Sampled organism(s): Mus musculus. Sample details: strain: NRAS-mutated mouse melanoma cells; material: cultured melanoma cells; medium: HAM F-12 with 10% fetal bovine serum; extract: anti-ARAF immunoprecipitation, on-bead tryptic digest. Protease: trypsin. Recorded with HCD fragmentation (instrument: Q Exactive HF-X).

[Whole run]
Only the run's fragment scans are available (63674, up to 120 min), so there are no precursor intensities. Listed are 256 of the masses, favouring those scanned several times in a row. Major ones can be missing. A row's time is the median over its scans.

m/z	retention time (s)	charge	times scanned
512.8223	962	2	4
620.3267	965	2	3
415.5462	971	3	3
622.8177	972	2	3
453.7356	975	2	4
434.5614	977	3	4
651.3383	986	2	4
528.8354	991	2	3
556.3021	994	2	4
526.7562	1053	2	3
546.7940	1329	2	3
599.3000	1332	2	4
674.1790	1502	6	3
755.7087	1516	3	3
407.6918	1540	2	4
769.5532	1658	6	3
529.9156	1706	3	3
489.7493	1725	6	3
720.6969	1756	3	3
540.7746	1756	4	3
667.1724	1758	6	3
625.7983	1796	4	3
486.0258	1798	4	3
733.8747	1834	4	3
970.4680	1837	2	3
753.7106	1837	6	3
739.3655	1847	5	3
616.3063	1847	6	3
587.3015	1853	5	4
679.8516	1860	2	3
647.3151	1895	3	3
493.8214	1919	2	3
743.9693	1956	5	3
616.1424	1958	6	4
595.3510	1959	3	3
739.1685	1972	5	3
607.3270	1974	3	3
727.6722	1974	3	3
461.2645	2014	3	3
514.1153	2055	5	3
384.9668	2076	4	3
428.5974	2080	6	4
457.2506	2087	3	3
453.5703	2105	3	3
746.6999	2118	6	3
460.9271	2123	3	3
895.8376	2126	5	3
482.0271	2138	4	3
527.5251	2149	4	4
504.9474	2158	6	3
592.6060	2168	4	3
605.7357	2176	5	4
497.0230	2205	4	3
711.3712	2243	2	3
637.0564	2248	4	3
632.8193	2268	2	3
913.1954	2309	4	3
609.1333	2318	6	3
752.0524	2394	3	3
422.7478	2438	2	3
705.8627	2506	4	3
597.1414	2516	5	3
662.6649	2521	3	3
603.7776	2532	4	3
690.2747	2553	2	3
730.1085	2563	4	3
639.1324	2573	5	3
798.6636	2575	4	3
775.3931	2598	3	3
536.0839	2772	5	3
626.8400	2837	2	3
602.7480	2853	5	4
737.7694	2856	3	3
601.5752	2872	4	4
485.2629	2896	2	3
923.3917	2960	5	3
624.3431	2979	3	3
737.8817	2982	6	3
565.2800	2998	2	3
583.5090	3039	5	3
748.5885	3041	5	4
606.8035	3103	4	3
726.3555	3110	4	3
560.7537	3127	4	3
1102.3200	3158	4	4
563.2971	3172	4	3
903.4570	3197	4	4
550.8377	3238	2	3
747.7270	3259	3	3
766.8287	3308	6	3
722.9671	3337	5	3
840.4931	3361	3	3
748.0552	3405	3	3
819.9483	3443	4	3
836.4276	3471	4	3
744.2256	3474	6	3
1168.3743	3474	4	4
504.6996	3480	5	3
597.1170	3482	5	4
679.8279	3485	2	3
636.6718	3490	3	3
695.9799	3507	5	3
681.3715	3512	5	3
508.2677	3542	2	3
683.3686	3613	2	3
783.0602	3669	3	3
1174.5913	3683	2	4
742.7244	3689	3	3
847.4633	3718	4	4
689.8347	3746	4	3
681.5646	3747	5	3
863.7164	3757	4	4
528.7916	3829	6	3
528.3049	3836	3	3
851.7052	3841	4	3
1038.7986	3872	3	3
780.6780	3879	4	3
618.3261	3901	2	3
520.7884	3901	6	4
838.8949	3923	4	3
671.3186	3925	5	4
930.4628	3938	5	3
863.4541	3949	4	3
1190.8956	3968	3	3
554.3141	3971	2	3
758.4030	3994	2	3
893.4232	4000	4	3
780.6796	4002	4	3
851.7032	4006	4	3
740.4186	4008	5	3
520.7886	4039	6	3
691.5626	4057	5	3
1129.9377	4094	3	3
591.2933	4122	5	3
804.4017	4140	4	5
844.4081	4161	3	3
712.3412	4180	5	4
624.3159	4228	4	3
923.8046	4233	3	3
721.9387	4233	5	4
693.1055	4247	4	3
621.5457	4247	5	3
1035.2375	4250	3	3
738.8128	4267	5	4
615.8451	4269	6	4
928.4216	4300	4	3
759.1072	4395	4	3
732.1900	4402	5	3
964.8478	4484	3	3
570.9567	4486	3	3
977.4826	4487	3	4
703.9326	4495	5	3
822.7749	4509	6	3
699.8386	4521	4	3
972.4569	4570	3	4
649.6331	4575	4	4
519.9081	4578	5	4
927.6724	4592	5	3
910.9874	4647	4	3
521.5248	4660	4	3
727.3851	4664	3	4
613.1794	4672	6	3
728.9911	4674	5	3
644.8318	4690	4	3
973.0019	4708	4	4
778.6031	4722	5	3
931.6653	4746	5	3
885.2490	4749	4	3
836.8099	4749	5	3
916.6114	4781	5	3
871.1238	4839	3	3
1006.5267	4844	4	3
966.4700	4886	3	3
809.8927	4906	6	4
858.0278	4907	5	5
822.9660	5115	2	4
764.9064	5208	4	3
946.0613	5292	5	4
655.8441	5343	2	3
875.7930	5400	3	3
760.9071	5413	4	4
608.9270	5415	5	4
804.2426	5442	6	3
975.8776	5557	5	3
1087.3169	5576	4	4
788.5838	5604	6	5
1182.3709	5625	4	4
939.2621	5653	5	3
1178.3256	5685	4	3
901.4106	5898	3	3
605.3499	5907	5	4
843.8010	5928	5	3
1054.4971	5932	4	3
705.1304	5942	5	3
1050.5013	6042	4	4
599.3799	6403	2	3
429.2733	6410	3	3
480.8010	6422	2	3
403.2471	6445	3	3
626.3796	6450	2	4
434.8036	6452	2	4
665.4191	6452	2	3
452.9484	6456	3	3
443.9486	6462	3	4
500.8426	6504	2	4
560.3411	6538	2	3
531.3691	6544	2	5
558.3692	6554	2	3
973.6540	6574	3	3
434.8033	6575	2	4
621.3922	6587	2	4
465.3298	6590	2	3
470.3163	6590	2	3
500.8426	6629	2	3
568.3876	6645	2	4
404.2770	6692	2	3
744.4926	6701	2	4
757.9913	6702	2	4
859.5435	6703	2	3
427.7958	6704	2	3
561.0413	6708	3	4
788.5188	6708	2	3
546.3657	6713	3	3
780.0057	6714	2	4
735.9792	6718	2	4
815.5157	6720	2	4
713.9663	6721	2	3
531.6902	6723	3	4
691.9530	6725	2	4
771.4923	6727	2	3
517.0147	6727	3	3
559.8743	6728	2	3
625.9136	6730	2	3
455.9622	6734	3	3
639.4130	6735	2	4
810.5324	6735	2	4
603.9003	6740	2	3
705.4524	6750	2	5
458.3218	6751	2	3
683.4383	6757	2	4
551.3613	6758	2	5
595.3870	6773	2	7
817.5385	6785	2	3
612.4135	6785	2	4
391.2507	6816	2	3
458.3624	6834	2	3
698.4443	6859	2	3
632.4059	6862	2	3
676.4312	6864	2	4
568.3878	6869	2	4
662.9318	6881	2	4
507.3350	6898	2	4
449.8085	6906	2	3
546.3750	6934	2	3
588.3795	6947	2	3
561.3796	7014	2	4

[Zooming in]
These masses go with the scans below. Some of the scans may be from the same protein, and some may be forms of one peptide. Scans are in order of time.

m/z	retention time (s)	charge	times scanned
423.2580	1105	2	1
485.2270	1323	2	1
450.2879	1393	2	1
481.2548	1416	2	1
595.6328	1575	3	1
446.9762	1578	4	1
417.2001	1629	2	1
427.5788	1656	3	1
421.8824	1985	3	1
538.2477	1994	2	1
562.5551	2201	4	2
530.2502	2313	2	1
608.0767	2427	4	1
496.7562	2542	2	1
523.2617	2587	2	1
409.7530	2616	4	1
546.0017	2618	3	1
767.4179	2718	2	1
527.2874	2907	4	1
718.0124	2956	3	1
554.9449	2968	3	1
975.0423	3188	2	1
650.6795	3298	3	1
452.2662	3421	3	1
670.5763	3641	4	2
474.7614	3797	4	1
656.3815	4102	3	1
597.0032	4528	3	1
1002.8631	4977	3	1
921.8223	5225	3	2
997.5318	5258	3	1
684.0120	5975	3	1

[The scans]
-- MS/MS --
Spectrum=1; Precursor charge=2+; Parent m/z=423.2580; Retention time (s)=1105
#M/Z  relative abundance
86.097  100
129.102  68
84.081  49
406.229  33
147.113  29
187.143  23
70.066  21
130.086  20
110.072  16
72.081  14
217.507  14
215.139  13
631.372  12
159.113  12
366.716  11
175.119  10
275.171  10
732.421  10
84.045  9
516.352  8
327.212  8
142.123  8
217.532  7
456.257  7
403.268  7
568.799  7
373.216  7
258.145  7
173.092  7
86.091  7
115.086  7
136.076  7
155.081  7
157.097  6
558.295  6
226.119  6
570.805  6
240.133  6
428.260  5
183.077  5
Putative peptide: ITDLKQK (near certain)
Peak labels: immonium Q-NH3 = 84.045, immonium K-NH3 = 84.081, immonium L/I = 86.097, y1-H2O = 129.102, y1-NH3 = 130.086, y1 = 147.113, a2 = 187.143, b2 = 215.139, y2-NH3 = 258.145, y2 = 275.171, y6++ = 366.716, y3 = 403.268, y4 = 516.352, y5 = 631.372, y6 = 732.421

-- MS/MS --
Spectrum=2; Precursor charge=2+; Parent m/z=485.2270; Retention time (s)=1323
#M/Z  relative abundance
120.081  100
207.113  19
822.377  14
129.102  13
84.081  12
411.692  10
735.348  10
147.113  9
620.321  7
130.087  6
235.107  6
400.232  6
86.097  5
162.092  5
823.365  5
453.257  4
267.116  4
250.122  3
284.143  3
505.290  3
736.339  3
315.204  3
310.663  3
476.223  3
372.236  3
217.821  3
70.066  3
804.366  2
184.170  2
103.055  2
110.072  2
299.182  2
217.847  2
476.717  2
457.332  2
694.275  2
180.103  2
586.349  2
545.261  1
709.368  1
Putative peptide: FSDDRVCK (near certain)
Peak labels: immonium K-NH3 = 84.081, immonium F = 120.081, y1-H2O = 129.102, y1-NH3 = 130.087, y1 = 147.113, a2 = 207.113, b2 = 235.107, y2 = 250.122, y5++ = 310.663, y7++ = 411.692, precursor-H2O++ = 476.223, precursor-NH3++ = 476.717, y4 = 505.290, y5 = 620.321, y6 = 735.348, y7-H2O = 804.366, y7 = 822.377

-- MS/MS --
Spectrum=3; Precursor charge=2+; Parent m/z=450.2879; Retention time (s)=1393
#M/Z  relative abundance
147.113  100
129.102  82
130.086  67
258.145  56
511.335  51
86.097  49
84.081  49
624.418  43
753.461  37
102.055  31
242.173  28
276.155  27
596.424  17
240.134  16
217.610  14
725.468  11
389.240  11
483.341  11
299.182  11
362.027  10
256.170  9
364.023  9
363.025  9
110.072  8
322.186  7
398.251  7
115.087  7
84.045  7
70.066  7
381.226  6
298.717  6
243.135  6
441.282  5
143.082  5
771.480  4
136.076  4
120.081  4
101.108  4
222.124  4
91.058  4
Putative peptide: AARVIIEK (near certain)
Peak labels: immonium E-H2O = 84.045, immonium K-NH3 = 84.081, immonium L/I = 86.097, immonium K = 101.108, immonium E = 102.055, a2 = 115.087, y1-H2O = 129.102, y1-NH3 = 130.086, b2 = 143.082, y1 = 147.113, internal IE = 243.135, b5++ = 256.170, y2-H2O = 258.145, y2 = 276.155, b3 = 299.182, b4-NH3 = 381.226, y3 = 389.240, b4 = 398.251, precursor-H2O++ = 441.282, a5 = 483.341, b5 = 511.335, a6 = 596.424, b6 = 624.418, a7 = 725.468, b7 = 753.461

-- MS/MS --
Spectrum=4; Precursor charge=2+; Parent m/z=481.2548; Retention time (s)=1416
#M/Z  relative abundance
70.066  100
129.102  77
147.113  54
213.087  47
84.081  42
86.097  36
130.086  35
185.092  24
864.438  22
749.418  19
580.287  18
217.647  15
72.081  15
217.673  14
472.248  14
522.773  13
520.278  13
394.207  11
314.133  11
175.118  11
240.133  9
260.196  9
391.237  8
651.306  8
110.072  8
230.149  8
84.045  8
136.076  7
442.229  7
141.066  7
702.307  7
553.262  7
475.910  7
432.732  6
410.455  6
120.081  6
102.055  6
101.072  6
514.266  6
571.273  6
Putative peptide: PDTKEMLK (near certain)
Peak labels: immonium P = 70.066, immonium E-H2O = 84.045, immonium K-NH3 = 84.081, immonium L/I = 86.097, immonium E = 102.055, y1-H2O = 129.102, y1-NH3 = 130.086, y1 = 147.113, a2 = 185.092, b2 = 213.087, internal TK = 230.149, y2 = 260.196, b3 = 314.133, y3 = 391.237, y7++ = 432.732, b4 = 442.229, precursor-H2O++ = 472.248, y4 = 520.278, b5-H2O = 553.262, b5 = 571.273, b6 = 702.307, y6 = 749.418, y7 = 864.438

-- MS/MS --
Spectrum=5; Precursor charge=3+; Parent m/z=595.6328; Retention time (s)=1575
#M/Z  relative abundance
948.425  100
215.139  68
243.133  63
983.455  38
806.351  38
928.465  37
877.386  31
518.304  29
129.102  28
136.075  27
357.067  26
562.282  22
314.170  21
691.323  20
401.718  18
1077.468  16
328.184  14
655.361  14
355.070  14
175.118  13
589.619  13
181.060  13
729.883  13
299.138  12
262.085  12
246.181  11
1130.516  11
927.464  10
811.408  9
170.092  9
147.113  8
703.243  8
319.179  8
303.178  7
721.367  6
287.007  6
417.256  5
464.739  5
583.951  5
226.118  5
Putative peptide: YYTRLGNDFHTNKR (near certain)
Peak labels: immonium Y = 136.075, y1 = 175.118, a2 = 299.138, y5-H2O++ = 319.179, y5++ = 328.184, y6++ = 401.718, y3 = 417.256, y4 = 518.304, y5 = 655.361, y12-NH3++ = 721.367, y12++ = 729.883, y13++ = 811.408, b8 = 983.455, b9 = 1130.516

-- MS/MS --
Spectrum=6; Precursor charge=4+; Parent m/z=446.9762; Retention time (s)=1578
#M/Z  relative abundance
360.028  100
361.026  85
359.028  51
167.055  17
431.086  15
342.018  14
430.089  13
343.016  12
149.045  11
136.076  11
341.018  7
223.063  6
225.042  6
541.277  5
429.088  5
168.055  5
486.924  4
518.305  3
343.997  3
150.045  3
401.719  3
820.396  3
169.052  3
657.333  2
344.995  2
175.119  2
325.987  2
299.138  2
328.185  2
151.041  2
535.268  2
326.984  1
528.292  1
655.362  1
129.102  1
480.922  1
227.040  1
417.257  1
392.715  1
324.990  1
The same neutral mass as scan 5, in a different charge state and at about the same time. Recurring here: that scan's y1, y3, y4, y5, y5++ and y6++.
Putative peptide: YYTRLGNDFHTNKR (very likely)
Peak labels: immonium Y = 136.076, y1 = 175.119, a2 = 299.138, y5++ = 328.185, y6-H2O++ = 392.715, y6++ = 401.719, y3 = 417.257, y12+++ = 486.924, y4 = 518.305, y13+++ = 541.277, y5 = 655.362

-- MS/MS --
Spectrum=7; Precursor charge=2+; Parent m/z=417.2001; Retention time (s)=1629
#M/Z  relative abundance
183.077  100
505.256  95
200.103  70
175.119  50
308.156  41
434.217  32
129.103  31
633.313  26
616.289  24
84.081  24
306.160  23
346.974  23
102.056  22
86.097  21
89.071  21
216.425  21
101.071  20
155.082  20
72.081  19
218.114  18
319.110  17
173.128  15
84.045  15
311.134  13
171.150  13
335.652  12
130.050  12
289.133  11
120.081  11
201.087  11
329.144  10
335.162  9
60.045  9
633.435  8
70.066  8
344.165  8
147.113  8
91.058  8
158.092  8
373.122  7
Putative peptide: [Acetyl]-SAQAQMR (near certain)
Peak labels: immonium S = 60.045, immonium Q-NH3 = 84.045, immonium Q = 101.071, a1 = 102.056, b1 = 130.050, y1-NH3 = 158.092, y1 = 175.119, b2-H2O = 183.077, internal AQ = 200.103, b2 = 201.087, y2-NH3 = 289.133, y2 = 306.160, b3-H2O = 311.134, b3 = 329.144, y6-NH3++ = 344.165, y3 = 434.217, y4 = 505.256, y5-NH3 = 616.289, y5 = 633.313

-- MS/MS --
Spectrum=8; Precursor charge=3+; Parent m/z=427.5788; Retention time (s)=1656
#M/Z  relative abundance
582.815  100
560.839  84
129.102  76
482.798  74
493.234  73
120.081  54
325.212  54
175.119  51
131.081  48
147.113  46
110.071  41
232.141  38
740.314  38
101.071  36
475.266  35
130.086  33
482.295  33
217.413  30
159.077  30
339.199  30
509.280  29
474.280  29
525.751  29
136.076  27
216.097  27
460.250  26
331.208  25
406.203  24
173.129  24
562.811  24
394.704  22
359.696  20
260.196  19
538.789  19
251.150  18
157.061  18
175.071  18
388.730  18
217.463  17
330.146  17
Putative peptide: VFRRYVEVGR (very likely)
Peak labels: immonium F = 120.081, immonium Y = 136.076, y1 = 175.119, y2 = 232.141, y3 = 331.208, y4 = 460.250, y8-NH3++ = 509.280, y9-NH3++ = 582.815

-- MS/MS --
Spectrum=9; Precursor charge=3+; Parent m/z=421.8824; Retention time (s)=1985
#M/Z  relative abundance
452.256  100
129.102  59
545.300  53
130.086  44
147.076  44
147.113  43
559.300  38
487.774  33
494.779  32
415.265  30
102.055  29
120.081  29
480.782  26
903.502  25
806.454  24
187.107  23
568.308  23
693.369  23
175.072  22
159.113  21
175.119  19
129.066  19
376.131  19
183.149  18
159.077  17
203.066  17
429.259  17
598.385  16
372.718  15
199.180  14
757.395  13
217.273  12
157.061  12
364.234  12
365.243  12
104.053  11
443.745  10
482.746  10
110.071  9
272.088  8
Putative peptide: SSDAPLQRFDK (near certain)
Peak labels: immonium F = 120.081, y1-H2O = 129.102, y1-NH3 = 130.086, a2 = 147.076, y1 = 147.113, b2-H2O = 157.061, b2 = 175.072, internal SD = 203.066, b3-H2O = 272.088, y7-NH3++ = 443.745, y7++ = 452.256, y8++ = 487.774, y5 = 693.369, internal PLQRFD = 757.395, y6 = 806.454, y7 = 903.502

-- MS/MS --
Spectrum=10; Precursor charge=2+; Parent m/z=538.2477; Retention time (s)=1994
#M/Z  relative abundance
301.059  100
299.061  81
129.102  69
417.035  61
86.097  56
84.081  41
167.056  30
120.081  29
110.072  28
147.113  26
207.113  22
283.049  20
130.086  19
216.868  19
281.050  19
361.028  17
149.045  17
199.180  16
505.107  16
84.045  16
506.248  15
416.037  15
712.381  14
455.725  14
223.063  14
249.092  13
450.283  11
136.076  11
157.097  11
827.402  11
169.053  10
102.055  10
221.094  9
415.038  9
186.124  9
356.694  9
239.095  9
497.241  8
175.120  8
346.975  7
Putative peptide: M[Oxidation]TDFDRFK (near certain)
Peak labels: immonium K-NH3 = 84.081, immonium F = 120.081, y1-H2O = 129.102, y1-NH3 = 130.086, y1 = 147.113, a2 = 221.094, b2 = 249.092, y5++ = 356.694, y3 = 450.283, y7-H2O++ = 455.725, precursor-CH4SO++ = 506.248, y5 = 712.381, y6 = 827.402

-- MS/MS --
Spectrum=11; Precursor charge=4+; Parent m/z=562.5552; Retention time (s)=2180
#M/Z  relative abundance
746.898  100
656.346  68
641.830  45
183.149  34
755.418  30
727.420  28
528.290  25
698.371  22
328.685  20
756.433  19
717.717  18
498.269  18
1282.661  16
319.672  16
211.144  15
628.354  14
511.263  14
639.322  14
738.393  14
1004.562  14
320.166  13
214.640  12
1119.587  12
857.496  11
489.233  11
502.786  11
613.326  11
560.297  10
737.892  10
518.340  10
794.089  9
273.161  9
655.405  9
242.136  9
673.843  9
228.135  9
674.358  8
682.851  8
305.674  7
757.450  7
Putative peptide: [Acetyl]-SKRNQVSYVRPAEPAFLSR (toss-up)
Peak labels: internal QV = 228.135, b5-H2O++ = 319.672, b5-NH3++ = 320.166, y13+++ = 498.269, b4-NH3 = 511.263, b4 = 528.290, a5 = 628.354, b5-NH3 = 639.322, b5 = 656.346, a6 = 727.420, y13-H2O++ = 737.892, b6-NH3 = 738.393, y13++ = 746.898, b6 = 755.418

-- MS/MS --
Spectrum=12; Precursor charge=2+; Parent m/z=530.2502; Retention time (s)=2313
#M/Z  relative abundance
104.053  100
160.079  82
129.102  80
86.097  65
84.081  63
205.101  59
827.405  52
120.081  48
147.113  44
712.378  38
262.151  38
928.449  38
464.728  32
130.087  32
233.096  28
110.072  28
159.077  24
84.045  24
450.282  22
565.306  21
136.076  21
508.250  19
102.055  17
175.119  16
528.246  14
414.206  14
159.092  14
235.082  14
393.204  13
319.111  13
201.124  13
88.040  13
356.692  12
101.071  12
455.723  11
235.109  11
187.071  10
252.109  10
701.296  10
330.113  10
Against scan 10, this peptide measures about 16.00 Da lighter. The peaks in common include that scan's y1, y3, y5, y5++ and y6. Shifted by that mass: that scan's b2 to 233.096.
Putative peptide: MTDFDRFK (near certain)
Peak labels: immonium K-NH3 = 84.081, immonium D = 88.040, immonium M = 104.053, immonium F = 120.081, y1-H2O = 129.102, y1-NH3 = 130.087, y1 = 147.113, a2 = 205.101, b2 = 233.096, b3-H2O = 330.113, y5++ = 356.692, y6++ = 414.206, y3 = 450.282, y7-H2O++ = 455.723, y7++ = 464.728, y4 = 565.306, y5 = 712.378, y6 = 827.405, y7 = 928.449

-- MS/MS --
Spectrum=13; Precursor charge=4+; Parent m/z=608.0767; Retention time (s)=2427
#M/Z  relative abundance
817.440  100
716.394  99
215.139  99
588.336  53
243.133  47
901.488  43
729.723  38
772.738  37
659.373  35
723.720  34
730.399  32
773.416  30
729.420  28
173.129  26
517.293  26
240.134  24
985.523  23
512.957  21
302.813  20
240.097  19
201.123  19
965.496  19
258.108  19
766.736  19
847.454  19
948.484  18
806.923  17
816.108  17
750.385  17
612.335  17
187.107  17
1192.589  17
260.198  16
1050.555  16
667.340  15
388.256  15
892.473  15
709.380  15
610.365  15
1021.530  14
Putative peptide: LEEQKPERVKPFMTGAAEQIK (near certain)
Peak labels: a2 = 215.139, internal EQ-H2O = 240.097, b2 = 243.133, internal EQ = 258.108, y2 = 260.198, y3 = 388.256, y4 = 517.293, y5 = 588.336, internal PERVK = 610.365, y6 = 659.373, y7 = 716.394, y19+++ = 729.723, y20+++ = 772.738, b13++ = 806.923, y8 = 817.440, y16-H2O++ = 892.473, y16++ = 901.488, y9 = 948.484, b18++ = 1021.530, y11 = 1192.589

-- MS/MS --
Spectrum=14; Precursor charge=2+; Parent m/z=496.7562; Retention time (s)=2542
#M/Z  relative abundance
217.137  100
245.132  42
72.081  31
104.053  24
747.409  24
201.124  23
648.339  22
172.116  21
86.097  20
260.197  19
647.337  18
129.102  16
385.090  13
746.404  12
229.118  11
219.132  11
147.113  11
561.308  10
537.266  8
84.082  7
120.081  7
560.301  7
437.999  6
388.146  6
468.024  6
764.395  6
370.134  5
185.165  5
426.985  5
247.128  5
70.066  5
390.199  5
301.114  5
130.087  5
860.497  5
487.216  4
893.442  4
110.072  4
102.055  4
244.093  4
Putative peptide: VENLFNEK (near certain)
Peak labels: immonium V = 72.081, immonium K-NH3 = 84.082, immonium L/I = 86.097, immonium E = 102.055, immonium F = 120.081, y1-H2O = 129.102, y1-NH3 = 130.087, y1 = 147.113, a2 = 201.124, b2 = 229.118, y3 = 390.199, y4 = 537.266, y6 = 764.395, y7 = 893.442

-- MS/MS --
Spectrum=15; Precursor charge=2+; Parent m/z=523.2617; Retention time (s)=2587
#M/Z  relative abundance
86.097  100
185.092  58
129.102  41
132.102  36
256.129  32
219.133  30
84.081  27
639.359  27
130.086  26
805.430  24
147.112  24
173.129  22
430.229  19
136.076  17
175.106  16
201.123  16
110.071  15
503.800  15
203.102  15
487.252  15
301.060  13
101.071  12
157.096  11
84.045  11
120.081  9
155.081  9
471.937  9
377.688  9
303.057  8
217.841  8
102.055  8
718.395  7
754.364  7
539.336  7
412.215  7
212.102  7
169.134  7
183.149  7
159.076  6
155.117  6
Putative peptide: TTAPSTGPGGSL (very likely)
Peak labels: immonium L/I = 86.097, y1 = 132.102, internal GP = 155.081, internal TG = 159.076, a2 = 175.106, b2-H2O = 185.092, y2-H2O = 201.123, b2 = 203.102, internal GPG = 212.102, y2 = 219.133, b3-H2O = 256.129, y5-H2O = 412.215, y5 = 430.229, y6 = 487.252, y9-H2O = 754.364

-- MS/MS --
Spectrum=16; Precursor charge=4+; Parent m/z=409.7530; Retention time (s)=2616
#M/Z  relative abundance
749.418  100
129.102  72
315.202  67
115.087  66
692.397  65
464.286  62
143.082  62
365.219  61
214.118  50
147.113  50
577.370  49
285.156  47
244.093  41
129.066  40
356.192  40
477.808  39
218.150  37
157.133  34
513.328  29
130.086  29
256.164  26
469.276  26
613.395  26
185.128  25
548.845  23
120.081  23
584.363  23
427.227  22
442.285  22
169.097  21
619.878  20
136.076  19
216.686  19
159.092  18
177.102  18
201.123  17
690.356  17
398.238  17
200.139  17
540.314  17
Putative peptide: AAIAAAAAAAAAKAKVPAK (near certain)
Peak labels: a2 = 115.087, y1-H2O = 129.102, y1-NH3 = 130.086, b2 = 143.082, y1 = 147.113, internal AI-CO = 157.133, internal PA = 169.097, internal AI = 185.128, y2-H2O = 200.139, y2-NH3 = 201.123, internal AAA = 214.118, y2 = 218.150, b3 = 256.164, internal AAAA = 285.156, y3 = 315.202, b5 = 398.238, y9++ = 442.285, b6 = 469.276, y10++ = 477.808, y11++ = 513.328, b7 = 540.314, y12++ = 548.845, y13++ = 584.363, y14++ = 619.878
Likely also present: AGDLVFAK (2+), giving b2 = 129.066, b3 = 244.093, y3 = 365.219, y4 = 464.286, y5 = 577.370, y6 = 692.397, y7 = 749.418

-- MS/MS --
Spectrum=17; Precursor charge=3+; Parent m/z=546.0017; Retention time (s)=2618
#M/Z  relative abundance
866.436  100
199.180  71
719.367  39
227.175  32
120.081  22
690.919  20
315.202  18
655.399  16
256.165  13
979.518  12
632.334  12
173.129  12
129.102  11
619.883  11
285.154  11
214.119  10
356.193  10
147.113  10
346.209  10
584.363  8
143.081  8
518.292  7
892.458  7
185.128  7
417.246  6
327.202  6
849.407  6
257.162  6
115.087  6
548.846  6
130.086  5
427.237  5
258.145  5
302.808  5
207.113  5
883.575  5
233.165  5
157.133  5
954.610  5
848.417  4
The same neutral mass as scan 16, at another charge and at about the same time. The peaks in common include that scan's b2, b3, y1, y3, y12++, y13++ and y14++.
Putative peptide: AAIAAAAAAAAAKAKVPAK (near certain)
Peak labels: a2 = 115.087, y1-H2O = 129.102, y1-NH3 = 130.086, b2 = 143.081, y1 = 147.113, internal AAA = 214.119, b3 = 256.165, internal AAAA = 285.154, y3 = 315.202, b4 = 327.202, y12++ = 548.846, y13++ = 584.363, y14++ = 619.883, y15++ = 655.399, y16++ = 690.919, y9 = 883.575, y10 = 954.610
Likely also present: LLFSNTAAQK (2+), giving b2 = 227.175, y3 = 346.209, y4 = 417.246, y5 = 518.292, y6 = 632.334, y7 = 719.367, y8 = 866.436, y9 = 979.518

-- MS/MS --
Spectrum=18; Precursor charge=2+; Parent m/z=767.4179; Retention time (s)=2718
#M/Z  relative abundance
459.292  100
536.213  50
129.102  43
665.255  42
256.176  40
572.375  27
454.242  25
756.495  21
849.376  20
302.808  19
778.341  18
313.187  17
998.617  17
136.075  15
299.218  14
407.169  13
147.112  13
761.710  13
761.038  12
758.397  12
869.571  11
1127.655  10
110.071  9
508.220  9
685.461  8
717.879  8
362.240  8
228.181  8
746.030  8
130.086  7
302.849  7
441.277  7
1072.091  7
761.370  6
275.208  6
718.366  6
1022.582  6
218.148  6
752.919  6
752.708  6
Putative peptide: RVC[Trioxidation]EEIAIIPSKK (very likely)
Peak labels: y1-H2O = 129.102, y1-NH3 = 130.086, y1 = 147.112, a2 = 228.181, b2 = 256.176, y2 = 275.208, internal PSK = 313.187, y3 = 362.240, b3 = 407.169, y4-H2O = 441.277, y4 = 459.292, a4 = 508.220, b4 = 536.213, y5 = 572.375, b5 = 665.255, y6 = 685.461, y7 = 756.495, b6 = 778.341, b7 = 849.376, y8 = 869.571, y9 = 998.617, y10 = 1127.655

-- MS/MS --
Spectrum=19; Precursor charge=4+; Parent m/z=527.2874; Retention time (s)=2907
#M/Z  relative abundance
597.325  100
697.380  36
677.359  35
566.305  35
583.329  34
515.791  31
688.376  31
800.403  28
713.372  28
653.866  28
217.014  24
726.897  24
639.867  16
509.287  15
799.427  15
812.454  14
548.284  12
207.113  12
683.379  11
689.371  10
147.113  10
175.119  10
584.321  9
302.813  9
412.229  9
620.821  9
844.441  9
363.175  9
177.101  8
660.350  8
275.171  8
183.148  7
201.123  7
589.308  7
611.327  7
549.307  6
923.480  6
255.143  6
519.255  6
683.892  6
Putative peptide: RYVEVGRVAYISFGPHAGK (near certain)
Peak labels: y1 = 147.113, internal IS = 201.123, y5++ = 255.143, y3 = 275.171, internal GPHA = 363.175, y4 = 412.229, y5 = 509.287, b9++ = 515.791, b4 = 548.284, y6 = 566.305, b10++ = 597.325, b16+++ = 611.327, b11++ = 653.866, b12-H2O++ = 688.376, b12++ = 697.380, y7 = 713.372, b14++ = 799.427, y8 = 800.403, y16++ = 844.441

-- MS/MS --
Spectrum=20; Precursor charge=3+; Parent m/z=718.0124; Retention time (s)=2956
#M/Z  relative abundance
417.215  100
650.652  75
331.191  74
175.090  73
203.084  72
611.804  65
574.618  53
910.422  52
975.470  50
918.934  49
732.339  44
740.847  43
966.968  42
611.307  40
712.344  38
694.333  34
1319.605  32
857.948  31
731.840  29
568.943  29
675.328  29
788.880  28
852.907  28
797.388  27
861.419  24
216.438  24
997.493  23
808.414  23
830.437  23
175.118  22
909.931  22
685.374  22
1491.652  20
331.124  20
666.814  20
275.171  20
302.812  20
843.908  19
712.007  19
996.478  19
Putative peptide: AMLDQLMGTSRDGDTTRQR (near certain)
Peak labels: a2 = 175.090, y1 = 175.118, b2 = 203.084, y5++ = 331.191, y7++ = 417.215, y17+++ = 650.652, y12-NH3++ = 666.814, y12++ = 675.328, y18+++ = 694.333, precursor-H2O+++ = 712.007, precursor-H2O+++ M+1 = 712.344, y13-H2O++ = 731.840, y13-NH3++ = 732.339, y13++ = 740.847, y14-NH3++ = 788.880, y14++ = 797.388, y15-NH3++ = 852.907, y15++ = 861.419, y16-H2O++ = 909.931, y16-NH3++ = 910.422, y16++ = 918.934, y17-NH3++ = 966.968, y17++ = 975.470, b12 = 1319.605, b14 = 1491.652

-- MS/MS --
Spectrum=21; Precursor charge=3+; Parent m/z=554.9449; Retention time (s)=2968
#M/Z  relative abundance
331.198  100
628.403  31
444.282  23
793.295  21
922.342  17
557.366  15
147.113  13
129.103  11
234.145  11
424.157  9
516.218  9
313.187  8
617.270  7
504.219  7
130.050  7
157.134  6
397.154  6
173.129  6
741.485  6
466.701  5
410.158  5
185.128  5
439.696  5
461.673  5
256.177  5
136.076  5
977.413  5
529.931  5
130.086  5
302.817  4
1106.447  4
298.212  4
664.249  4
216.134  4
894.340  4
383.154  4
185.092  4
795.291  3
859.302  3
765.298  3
Putative peptide: RVC[Glutathione]EEIAIIPSK (very likely)
Peak labels: y1-H2O = 129.103, y1-NH3 = 130.086, y1 = 147.113, internal IA-CO = 157.134, internal PS = 185.092, internal IA = 185.128, y2-H2O = 216.134, y2 = 234.145, b2 = 256.177, internal IAI = 298.212, y3-H2O = 313.187, y3 = 331.198, b4++ = 397.154, y4 = 444.282, b5++ = 461.673, y5 = 557.366, y6 = 628.403, b3 = 664.249, y7 = 741.485, a4 = 765.298, b4 = 793.295, a5 = 894.340, b5 = 922.342

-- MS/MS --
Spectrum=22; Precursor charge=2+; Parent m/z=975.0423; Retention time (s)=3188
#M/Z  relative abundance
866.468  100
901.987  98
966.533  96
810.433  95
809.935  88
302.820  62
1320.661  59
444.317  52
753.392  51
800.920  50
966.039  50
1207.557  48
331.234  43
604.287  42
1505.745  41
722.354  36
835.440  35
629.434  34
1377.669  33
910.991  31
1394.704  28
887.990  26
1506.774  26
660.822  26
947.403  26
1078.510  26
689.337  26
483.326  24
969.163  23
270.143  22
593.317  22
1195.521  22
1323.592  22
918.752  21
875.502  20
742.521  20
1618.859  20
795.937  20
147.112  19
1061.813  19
Putative peptide: AERVHELNEEIGKLLAK (near certain)
Peak labels: y1 = 147.112, y3 = 331.234, y4 = 444.317, b5 = 593.317, b10++ = 604.287, y6 = 629.434, b11++ = 660.822, b12++ = 689.337, b6 = 722.354, y7 = 742.521, b13++ = 753.392, b14-H2O++ = 800.920, b14++ = 809.935, b14++ M+1 = 810.433, b7 = 835.440, b15++ = 866.468, b16++ = 901.987, precursor-H2O++ = 966.039, precursor-NH3++ = 966.533, b9 = 1078.510, b10 = 1207.557, b11 = 1320.661, b12 = 1377.669, b13 = 1505.745, b14 = 1618.859

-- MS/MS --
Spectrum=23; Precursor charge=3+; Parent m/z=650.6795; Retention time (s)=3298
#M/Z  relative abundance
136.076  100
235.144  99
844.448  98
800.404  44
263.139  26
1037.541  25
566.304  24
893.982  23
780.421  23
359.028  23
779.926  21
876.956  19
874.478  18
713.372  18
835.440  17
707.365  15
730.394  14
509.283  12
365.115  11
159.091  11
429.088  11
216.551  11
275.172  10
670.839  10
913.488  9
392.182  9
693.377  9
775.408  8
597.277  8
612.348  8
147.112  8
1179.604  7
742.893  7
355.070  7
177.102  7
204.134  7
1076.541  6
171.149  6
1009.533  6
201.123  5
Relative to scan 19, this peptide measures about 156.10 Da lighter. Shared peaks include scan 19's y1, y3, y5, y6, y7, y8 and y16++. Moved by the same mass: scan 19's b4 to 392.182 (b3 here).
Putative peptide: YVEVGRVAYISFGPHAGK (near certain)
Peak labels: immonium Y = 136.076, y1 = 147.112, internal IS = 201.123, y2 = 204.134, a2 = 235.144, b2 = 263.139, y3 = 275.172, b3 = 392.182, y5 = 509.283, y6 = 566.304, y7 = 713.372, y14++ = 730.394, y15++ = 779.926, y15++ M+1 = 780.421, y8 = 800.404, y16-H2O++ = 835.440, y16++ = 844.448, b8 = 874.478, y17++ = 893.982, y9 = 913.488, b9 = 1037.541

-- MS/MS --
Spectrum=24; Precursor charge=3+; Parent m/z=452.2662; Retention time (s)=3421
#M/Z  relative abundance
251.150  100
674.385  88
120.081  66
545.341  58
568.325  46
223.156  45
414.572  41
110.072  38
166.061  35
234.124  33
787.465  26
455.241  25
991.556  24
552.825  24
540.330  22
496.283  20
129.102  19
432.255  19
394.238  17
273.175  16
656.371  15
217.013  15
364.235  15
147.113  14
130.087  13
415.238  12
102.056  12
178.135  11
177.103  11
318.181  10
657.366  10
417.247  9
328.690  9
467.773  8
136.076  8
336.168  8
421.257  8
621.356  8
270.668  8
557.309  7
Putative peptide: LHLGFIEIREK (near certain)
Peak labels: immonium E = 102.056, immonium H = 110.072, immonium F = 120.081, y1-H2O = 129.102, y1-NH3 = 130.087, y1 = 147.113, a2 = 223.156, b2 = 251.150, y4++ = 273.175, internal LGF = 318.181, y5-H2O++ = 328.690, b3 = 364.235, y6++ = 394.238, y10+++ = 414.572, b4 = 421.257, y3 = 432.255, internal HLGF = 455.241, y7++ = 467.773, y8++ = 496.283, a5 = 540.330, y4 = 545.341, y9++ = 552.825, b5 = 568.325, y10++ = 621.356, y5-H2O = 656.371, y5 = 674.385, y6 = 787.465, y8 = 991.556

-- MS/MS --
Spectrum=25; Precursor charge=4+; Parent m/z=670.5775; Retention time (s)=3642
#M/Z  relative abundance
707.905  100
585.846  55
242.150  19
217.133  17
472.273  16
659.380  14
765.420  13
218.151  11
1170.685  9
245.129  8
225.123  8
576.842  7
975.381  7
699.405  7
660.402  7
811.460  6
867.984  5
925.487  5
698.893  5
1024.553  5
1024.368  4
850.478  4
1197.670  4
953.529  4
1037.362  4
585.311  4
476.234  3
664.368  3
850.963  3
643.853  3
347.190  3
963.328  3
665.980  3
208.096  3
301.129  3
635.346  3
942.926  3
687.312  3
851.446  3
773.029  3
Putative peptide: unidentified

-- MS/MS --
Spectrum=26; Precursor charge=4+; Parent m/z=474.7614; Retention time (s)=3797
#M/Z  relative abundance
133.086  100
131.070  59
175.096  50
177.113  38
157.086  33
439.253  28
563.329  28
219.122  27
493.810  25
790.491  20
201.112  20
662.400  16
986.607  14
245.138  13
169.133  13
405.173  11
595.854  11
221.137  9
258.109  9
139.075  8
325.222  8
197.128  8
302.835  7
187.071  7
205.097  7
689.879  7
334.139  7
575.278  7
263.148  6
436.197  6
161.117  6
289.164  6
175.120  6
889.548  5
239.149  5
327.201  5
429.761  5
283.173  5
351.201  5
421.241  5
Putative peptide: FGEAIGMGFPVKVPYRK (near certain)
Peak labels: b2 = 205.097, internal GEA = 258.109, internal PVK = 325.222, b3 = 334.139, b4 = 405.173, y8++ = 493.810, y4 = 563.329, b6 = 575.278, y10++ = 595.854, y5 = 662.400, y12++ = 689.879, y6 = 790.491, y7 = 889.548, y8 = 986.607

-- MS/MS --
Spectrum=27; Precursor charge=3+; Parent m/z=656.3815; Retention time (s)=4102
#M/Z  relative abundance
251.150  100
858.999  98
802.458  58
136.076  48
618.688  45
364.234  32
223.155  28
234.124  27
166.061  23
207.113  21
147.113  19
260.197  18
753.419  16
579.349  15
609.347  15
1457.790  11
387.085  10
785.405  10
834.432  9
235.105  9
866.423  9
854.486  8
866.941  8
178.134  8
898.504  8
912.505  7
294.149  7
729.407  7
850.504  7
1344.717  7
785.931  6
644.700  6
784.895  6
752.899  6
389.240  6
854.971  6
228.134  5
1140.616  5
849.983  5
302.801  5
Relative to scan 24, the neutral mass is about 612.35 Da heavier. Shared peaks include that scan's b2, b3 and y1. Moved by the same mass, divided by the ion's charge: that scan's y4++ to 579.349 (y9++ here), y8++ to 802.458 (y13++ here), y9++ to 858.999 (y14++ here), y10+++ to 618.688 (y15+++ here).
Putative peptide: LHLGFIEIREKLEELK (very likely)
Peak labels: y1 = 147.113, a2 = 223.155, b2 = 251.150, y2 = 260.197, b3 = 364.234, y3 = 389.240, y9++ = 579.349, y15+++ = 618.688, y13++ = 802.458, y14++ = 858.999

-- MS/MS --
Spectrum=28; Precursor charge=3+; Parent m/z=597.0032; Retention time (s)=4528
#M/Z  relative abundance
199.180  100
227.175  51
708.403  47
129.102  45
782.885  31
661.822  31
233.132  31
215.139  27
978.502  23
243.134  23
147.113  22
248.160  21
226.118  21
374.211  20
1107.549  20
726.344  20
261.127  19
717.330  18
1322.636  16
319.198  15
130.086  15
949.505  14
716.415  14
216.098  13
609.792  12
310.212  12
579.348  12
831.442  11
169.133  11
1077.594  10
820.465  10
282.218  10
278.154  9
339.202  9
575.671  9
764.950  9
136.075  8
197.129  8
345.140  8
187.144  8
Putative peptide: M[Oxidation]LIPQLKESLQTLMK (near certain)
Peak labels: y1-H2O = 129.102, y1-NH3 = 130.086, y1 = 147.113, b2-CH4SO = 197.129, a2 = 233.132, b2 = 261.127, y2 = 278.154, b3-CH4SO = 310.212, internal IPQ = 339.202, b3 = 374.211, precursor-CH4SO+++ = 575.671, y12++ = 708.403, y13++ = 764.950, y7 = 820.465, y8 = 949.505, y9 = 1077.594
Likely also present: LLLESQEFDHFLATK (3+), giving b2 = 227.175, y2 = 248.160, y3 = 319.198, y5 = 579.348, y6 = 716.415, y7 = 831.442, y8 = 978.502, y9 = 1107.549, y11 = 1322.636

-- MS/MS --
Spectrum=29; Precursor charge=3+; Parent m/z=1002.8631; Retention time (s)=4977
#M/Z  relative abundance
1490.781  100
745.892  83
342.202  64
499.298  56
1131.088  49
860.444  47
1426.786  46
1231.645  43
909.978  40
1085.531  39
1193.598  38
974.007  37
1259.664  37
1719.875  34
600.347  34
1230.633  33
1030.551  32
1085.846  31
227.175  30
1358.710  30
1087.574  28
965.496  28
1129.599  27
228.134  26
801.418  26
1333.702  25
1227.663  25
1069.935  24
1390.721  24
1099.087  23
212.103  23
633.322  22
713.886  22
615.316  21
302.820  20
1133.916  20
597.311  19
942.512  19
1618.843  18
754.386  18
Putative peptide: LLDFGSLSNLQVTQPTVGM[Oxidation]NFKTPRGAV (near certain)
Peak labels: b2 = 227.175, y3-H2O = 228.134, b3 = 342.202, y5 = 499.298, y11++ = 597.311, y6 = 600.347, b6-H2O = 615.316, b6 = 633.322, y14++ = 745.892, y15-NH3++ = 801.418, y16++ = 860.444, y17++ = 909.978, y18-NH3++ = 965.496, y18++ = 974.007, y19++ = 1030.551, y20++ = 1087.574, y21-CH4SO++ = 1099.087, y21++ = 1131.088, y11 = 1193.598, y24-CH4SO++ = 1227.663, y24++ = 1259.664, y26-CH4SO++ = 1358.710, y26++ = 1390.721, y14-CH4SO = 1426.786, y14 = 1490.781, y15 = 1618.843, y16 = 1719.875

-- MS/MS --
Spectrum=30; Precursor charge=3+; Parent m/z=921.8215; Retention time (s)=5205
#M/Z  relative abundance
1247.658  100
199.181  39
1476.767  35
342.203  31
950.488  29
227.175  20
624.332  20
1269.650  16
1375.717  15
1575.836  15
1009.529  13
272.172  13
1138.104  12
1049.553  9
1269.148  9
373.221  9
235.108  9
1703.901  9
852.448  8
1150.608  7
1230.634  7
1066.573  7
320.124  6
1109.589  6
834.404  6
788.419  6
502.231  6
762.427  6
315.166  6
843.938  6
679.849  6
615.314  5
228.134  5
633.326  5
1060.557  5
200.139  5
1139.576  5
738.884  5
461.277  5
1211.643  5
Compared with scan 29, the neutral mass is about 243.12 Da lighter. The peaks in common include that scan's b2, b3 and b6. Shifted by that mass, divided by the ion's charge: that scan's y11 to 950.488 (y8 here), y14 to 1247.658 (y11 here), y14++ to 624.332 (y11++ here), y15 to 1375.717 (y12 here), y16 to 1476.767 (y13 here).
Putative peptide: LLDFGSLSNLQVTQPTVGMNFKTPR (near certain)
Peak labels: a2 = 199.181, internal NL-CO = 200.139, b2 = 227.175, internal NL = 228.134, y2 = 272.172, internal LSN = 315.166, internal DFG = 320.124, b3 = 342.203, y3 = 373.221, b6-H2O = 615.314, y11++ = 624.332, b6 = 633.326, y12-NH3++ = 679.849, y13++ = 738.884, y6 = 762.427, y14++ = 788.419, y15-NH3++ = 843.938, y15++ = 852.448, y8 = 950.488, y18++ = 1009.529, y9 = 1049.553, y20++ = 1109.589, y21++ = 1138.104, y10 = 1150.608, y22++ = 1211.643, y11-NH3 = 1230.634, y11 = 1247.658, y23++ = 1269.148, y23++ M+1 = 1269.650, y12 = 1375.717, y13 = 1476.767, y14 = 1575.836, y15 = 1703.901

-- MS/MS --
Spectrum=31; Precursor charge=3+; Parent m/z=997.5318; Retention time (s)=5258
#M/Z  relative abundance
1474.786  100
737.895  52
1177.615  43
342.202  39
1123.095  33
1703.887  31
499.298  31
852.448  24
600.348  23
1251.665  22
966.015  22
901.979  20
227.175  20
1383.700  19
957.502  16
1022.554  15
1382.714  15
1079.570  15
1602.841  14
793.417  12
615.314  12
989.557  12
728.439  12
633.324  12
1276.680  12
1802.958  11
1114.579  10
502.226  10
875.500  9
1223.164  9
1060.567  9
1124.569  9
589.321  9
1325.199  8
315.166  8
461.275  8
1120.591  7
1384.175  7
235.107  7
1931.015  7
Relative to scan 29, the neutral mass is about 15.99 Da lighter. Recurring here: that scan's b2, b3, b6, y5 and y6. Shifted by that mass, divided by the ion's charge: that scan's y11 to 1177.615, y14 to 1474.786, y14++ to 737.895, y15 to 1602.841, y16 to 1703.887.
Putative peptide: LLDFGSLSNLQVTQPTVGMNFKTPRGAV (near certain)
Peak labels: b2 = 227.175, internal LSN = 315.166, b3 = 342.202, y5 = 499.298, y6 = 600.348, b6-H2O = 615.314, b6 = 633.324, y7 = 728.439, y14++ = 737.895, y15-NH3++ = 793.417, y16++ = 852.448, y8 = 875.500, y17++ = 901.979, y18-NH3++ = 957.502, y18++ = 966.015, y9 = 989.557, y19++ = 1022.554, b10 = 1060.567, y20++ = 1079.570, y21-NH3++ = 1114.579, y10 = 1120.591, y21++ = 1123.095, y11 = 1177.615, y23++ = 1223.164, y24++ = 1251.665, y12 = 1276.680, y25++ = 1325.199, y26++ = 1382.714, y14 = 1474.786, y15 = 1602.841, y16 = 1703.887, y17 = 1802.958, y18 = 1931.015

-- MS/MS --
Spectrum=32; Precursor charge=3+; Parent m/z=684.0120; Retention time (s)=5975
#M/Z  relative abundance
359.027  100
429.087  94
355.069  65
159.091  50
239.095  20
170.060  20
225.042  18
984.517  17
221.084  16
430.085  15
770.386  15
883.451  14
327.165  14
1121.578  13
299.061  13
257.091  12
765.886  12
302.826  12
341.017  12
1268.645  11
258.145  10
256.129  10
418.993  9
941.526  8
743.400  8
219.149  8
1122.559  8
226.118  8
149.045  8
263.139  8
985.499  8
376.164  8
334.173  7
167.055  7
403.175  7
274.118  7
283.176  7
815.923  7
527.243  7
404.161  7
Putative peptide: WSFVYVFHTLGQYFQK (very likely)
Peak labels: immonium W = 159.091, y2-NH3 = 258.145, b2 = 274.118, b3-H2O = 403.175, y12++ = 765.886, y6 = 770.386, y8 = 984.517, y9 = 1121.578, y10 = 1268.645

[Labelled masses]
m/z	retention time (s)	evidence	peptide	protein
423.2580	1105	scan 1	ITDLKQK	Gtf2i
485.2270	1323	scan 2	FSDDRVCK	Luc7l2
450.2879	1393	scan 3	AARVIIEK	Rps17
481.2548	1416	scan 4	PDTKEMLK	Rps17
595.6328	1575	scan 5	YYTRLGNDFHTNKR	Rps17
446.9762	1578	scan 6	YYTRLGNDFHTNKR	Rps17
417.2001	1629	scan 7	[Acetyl]-SAQAQMR	Luc7l2 (or a close relative)
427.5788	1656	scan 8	VFRRYVEVGR	Rpl14
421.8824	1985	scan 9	SSDAPLQRFDK	Med29
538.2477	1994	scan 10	M[Oxidation]TDFDRFK	Rpl14
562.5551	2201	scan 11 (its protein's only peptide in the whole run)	[Acetyl]-SKRNQVSYVRPAEPAFLSR (uncertain)	Uncharacterized protein KIAA1143 homolog (Q8K039), if the peptide is right (rests on one peptide)
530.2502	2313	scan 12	MTDFDRFK	Rpl14
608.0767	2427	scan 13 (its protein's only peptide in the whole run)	LEEQKPERVKPFMTGAAEQIK	Tpt1 (rests on one peptide)
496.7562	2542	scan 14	VENLFNEK	Gtf2i
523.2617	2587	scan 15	TTAPSTGPGGSL	Med29
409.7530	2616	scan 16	AAIAAAAAAAAAKAKVPAK	Rpl14
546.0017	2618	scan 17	AAIAAAAAAAAAKAKVPAK	Rpl14
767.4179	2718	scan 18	RVC[Trioxidation]EEIAIIPSKK	Rps17
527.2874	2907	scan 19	RYVEVGRVAYISFGPHAGK	Rpl14
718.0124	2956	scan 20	AMLDQLMGTSRDGDTTRQR	Luc7l2
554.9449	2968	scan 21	RVC[Glutathione]EEIAIIPSK	Rps17
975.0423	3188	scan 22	AERVHELNEEIGKLLAK	Luc7l2
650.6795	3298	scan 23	YVEVGRVAYISFGPHAGK	Rpl14
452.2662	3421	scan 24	LHLGFIEIREK	Luc7l2
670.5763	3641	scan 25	not assigned	-
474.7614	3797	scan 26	FGEAIGMGFPVKVPYRK	Gtf2i
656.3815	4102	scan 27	LHLGFIEIREKLEELK	Luc7l2
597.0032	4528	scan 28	M[Oxidation]LIPQLKESLQTLMK	Med29
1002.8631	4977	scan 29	LLDFGSLSNLQVTQPTVGM[Oxidation]NFKTPRGAV	Rps17
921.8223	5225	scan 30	LLDFGSLSNLQVTQPTVGMNFKTPR	Rps17
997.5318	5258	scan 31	LLDFGSLSNLQVTQPTVGMNFKTPRGAV	Rps17
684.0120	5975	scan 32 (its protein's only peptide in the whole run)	WSFVYVFHTLGQYFQK	Gpnmb (rests on one peptide)

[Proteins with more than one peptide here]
- Scans 1, 14 and 26: 3 peptides of General transcription factor II-I (Gtf2i, Q9ESZ8). These scans cover residues 730-744 and 880-896 of its 998 residues.
- Scans 2, 7, 20, 22, 24 and 27: 6 peptides of Putative RNA-binding protein Luc7-like 2 (Luc7l2, Q7TNC4). These scans cover residues 2-27, 30-37, 123-139 and 214-229 of its 392 residues. 1 of the peptides could also come from a close relative.
- Scans 3, 4, 5, 6, 18, 21, 29, 30 and 31: 7 peptides of Small ribosomal subunit protein eS17 (Rps17, P63276). These scans cover residues 12-45 and 100-135 of its 135 residues.
- Scans 8, 10, 12, 16, 17, 19 and 23: 5 peptides of Large ribosomal subunit protein eL14 (Rpl14, Q9CR57). These scans cover residues 2-23, 104-111 and 148-166 of its 217 residues.
- Scans 9, 15 and 28: 3 peptides of Mediator of RNA polymerase II transcription subunit 29 (Med29, Q9DB91). These scans cover residues 61-75, 93-103 and 188-199 of its 199 residues.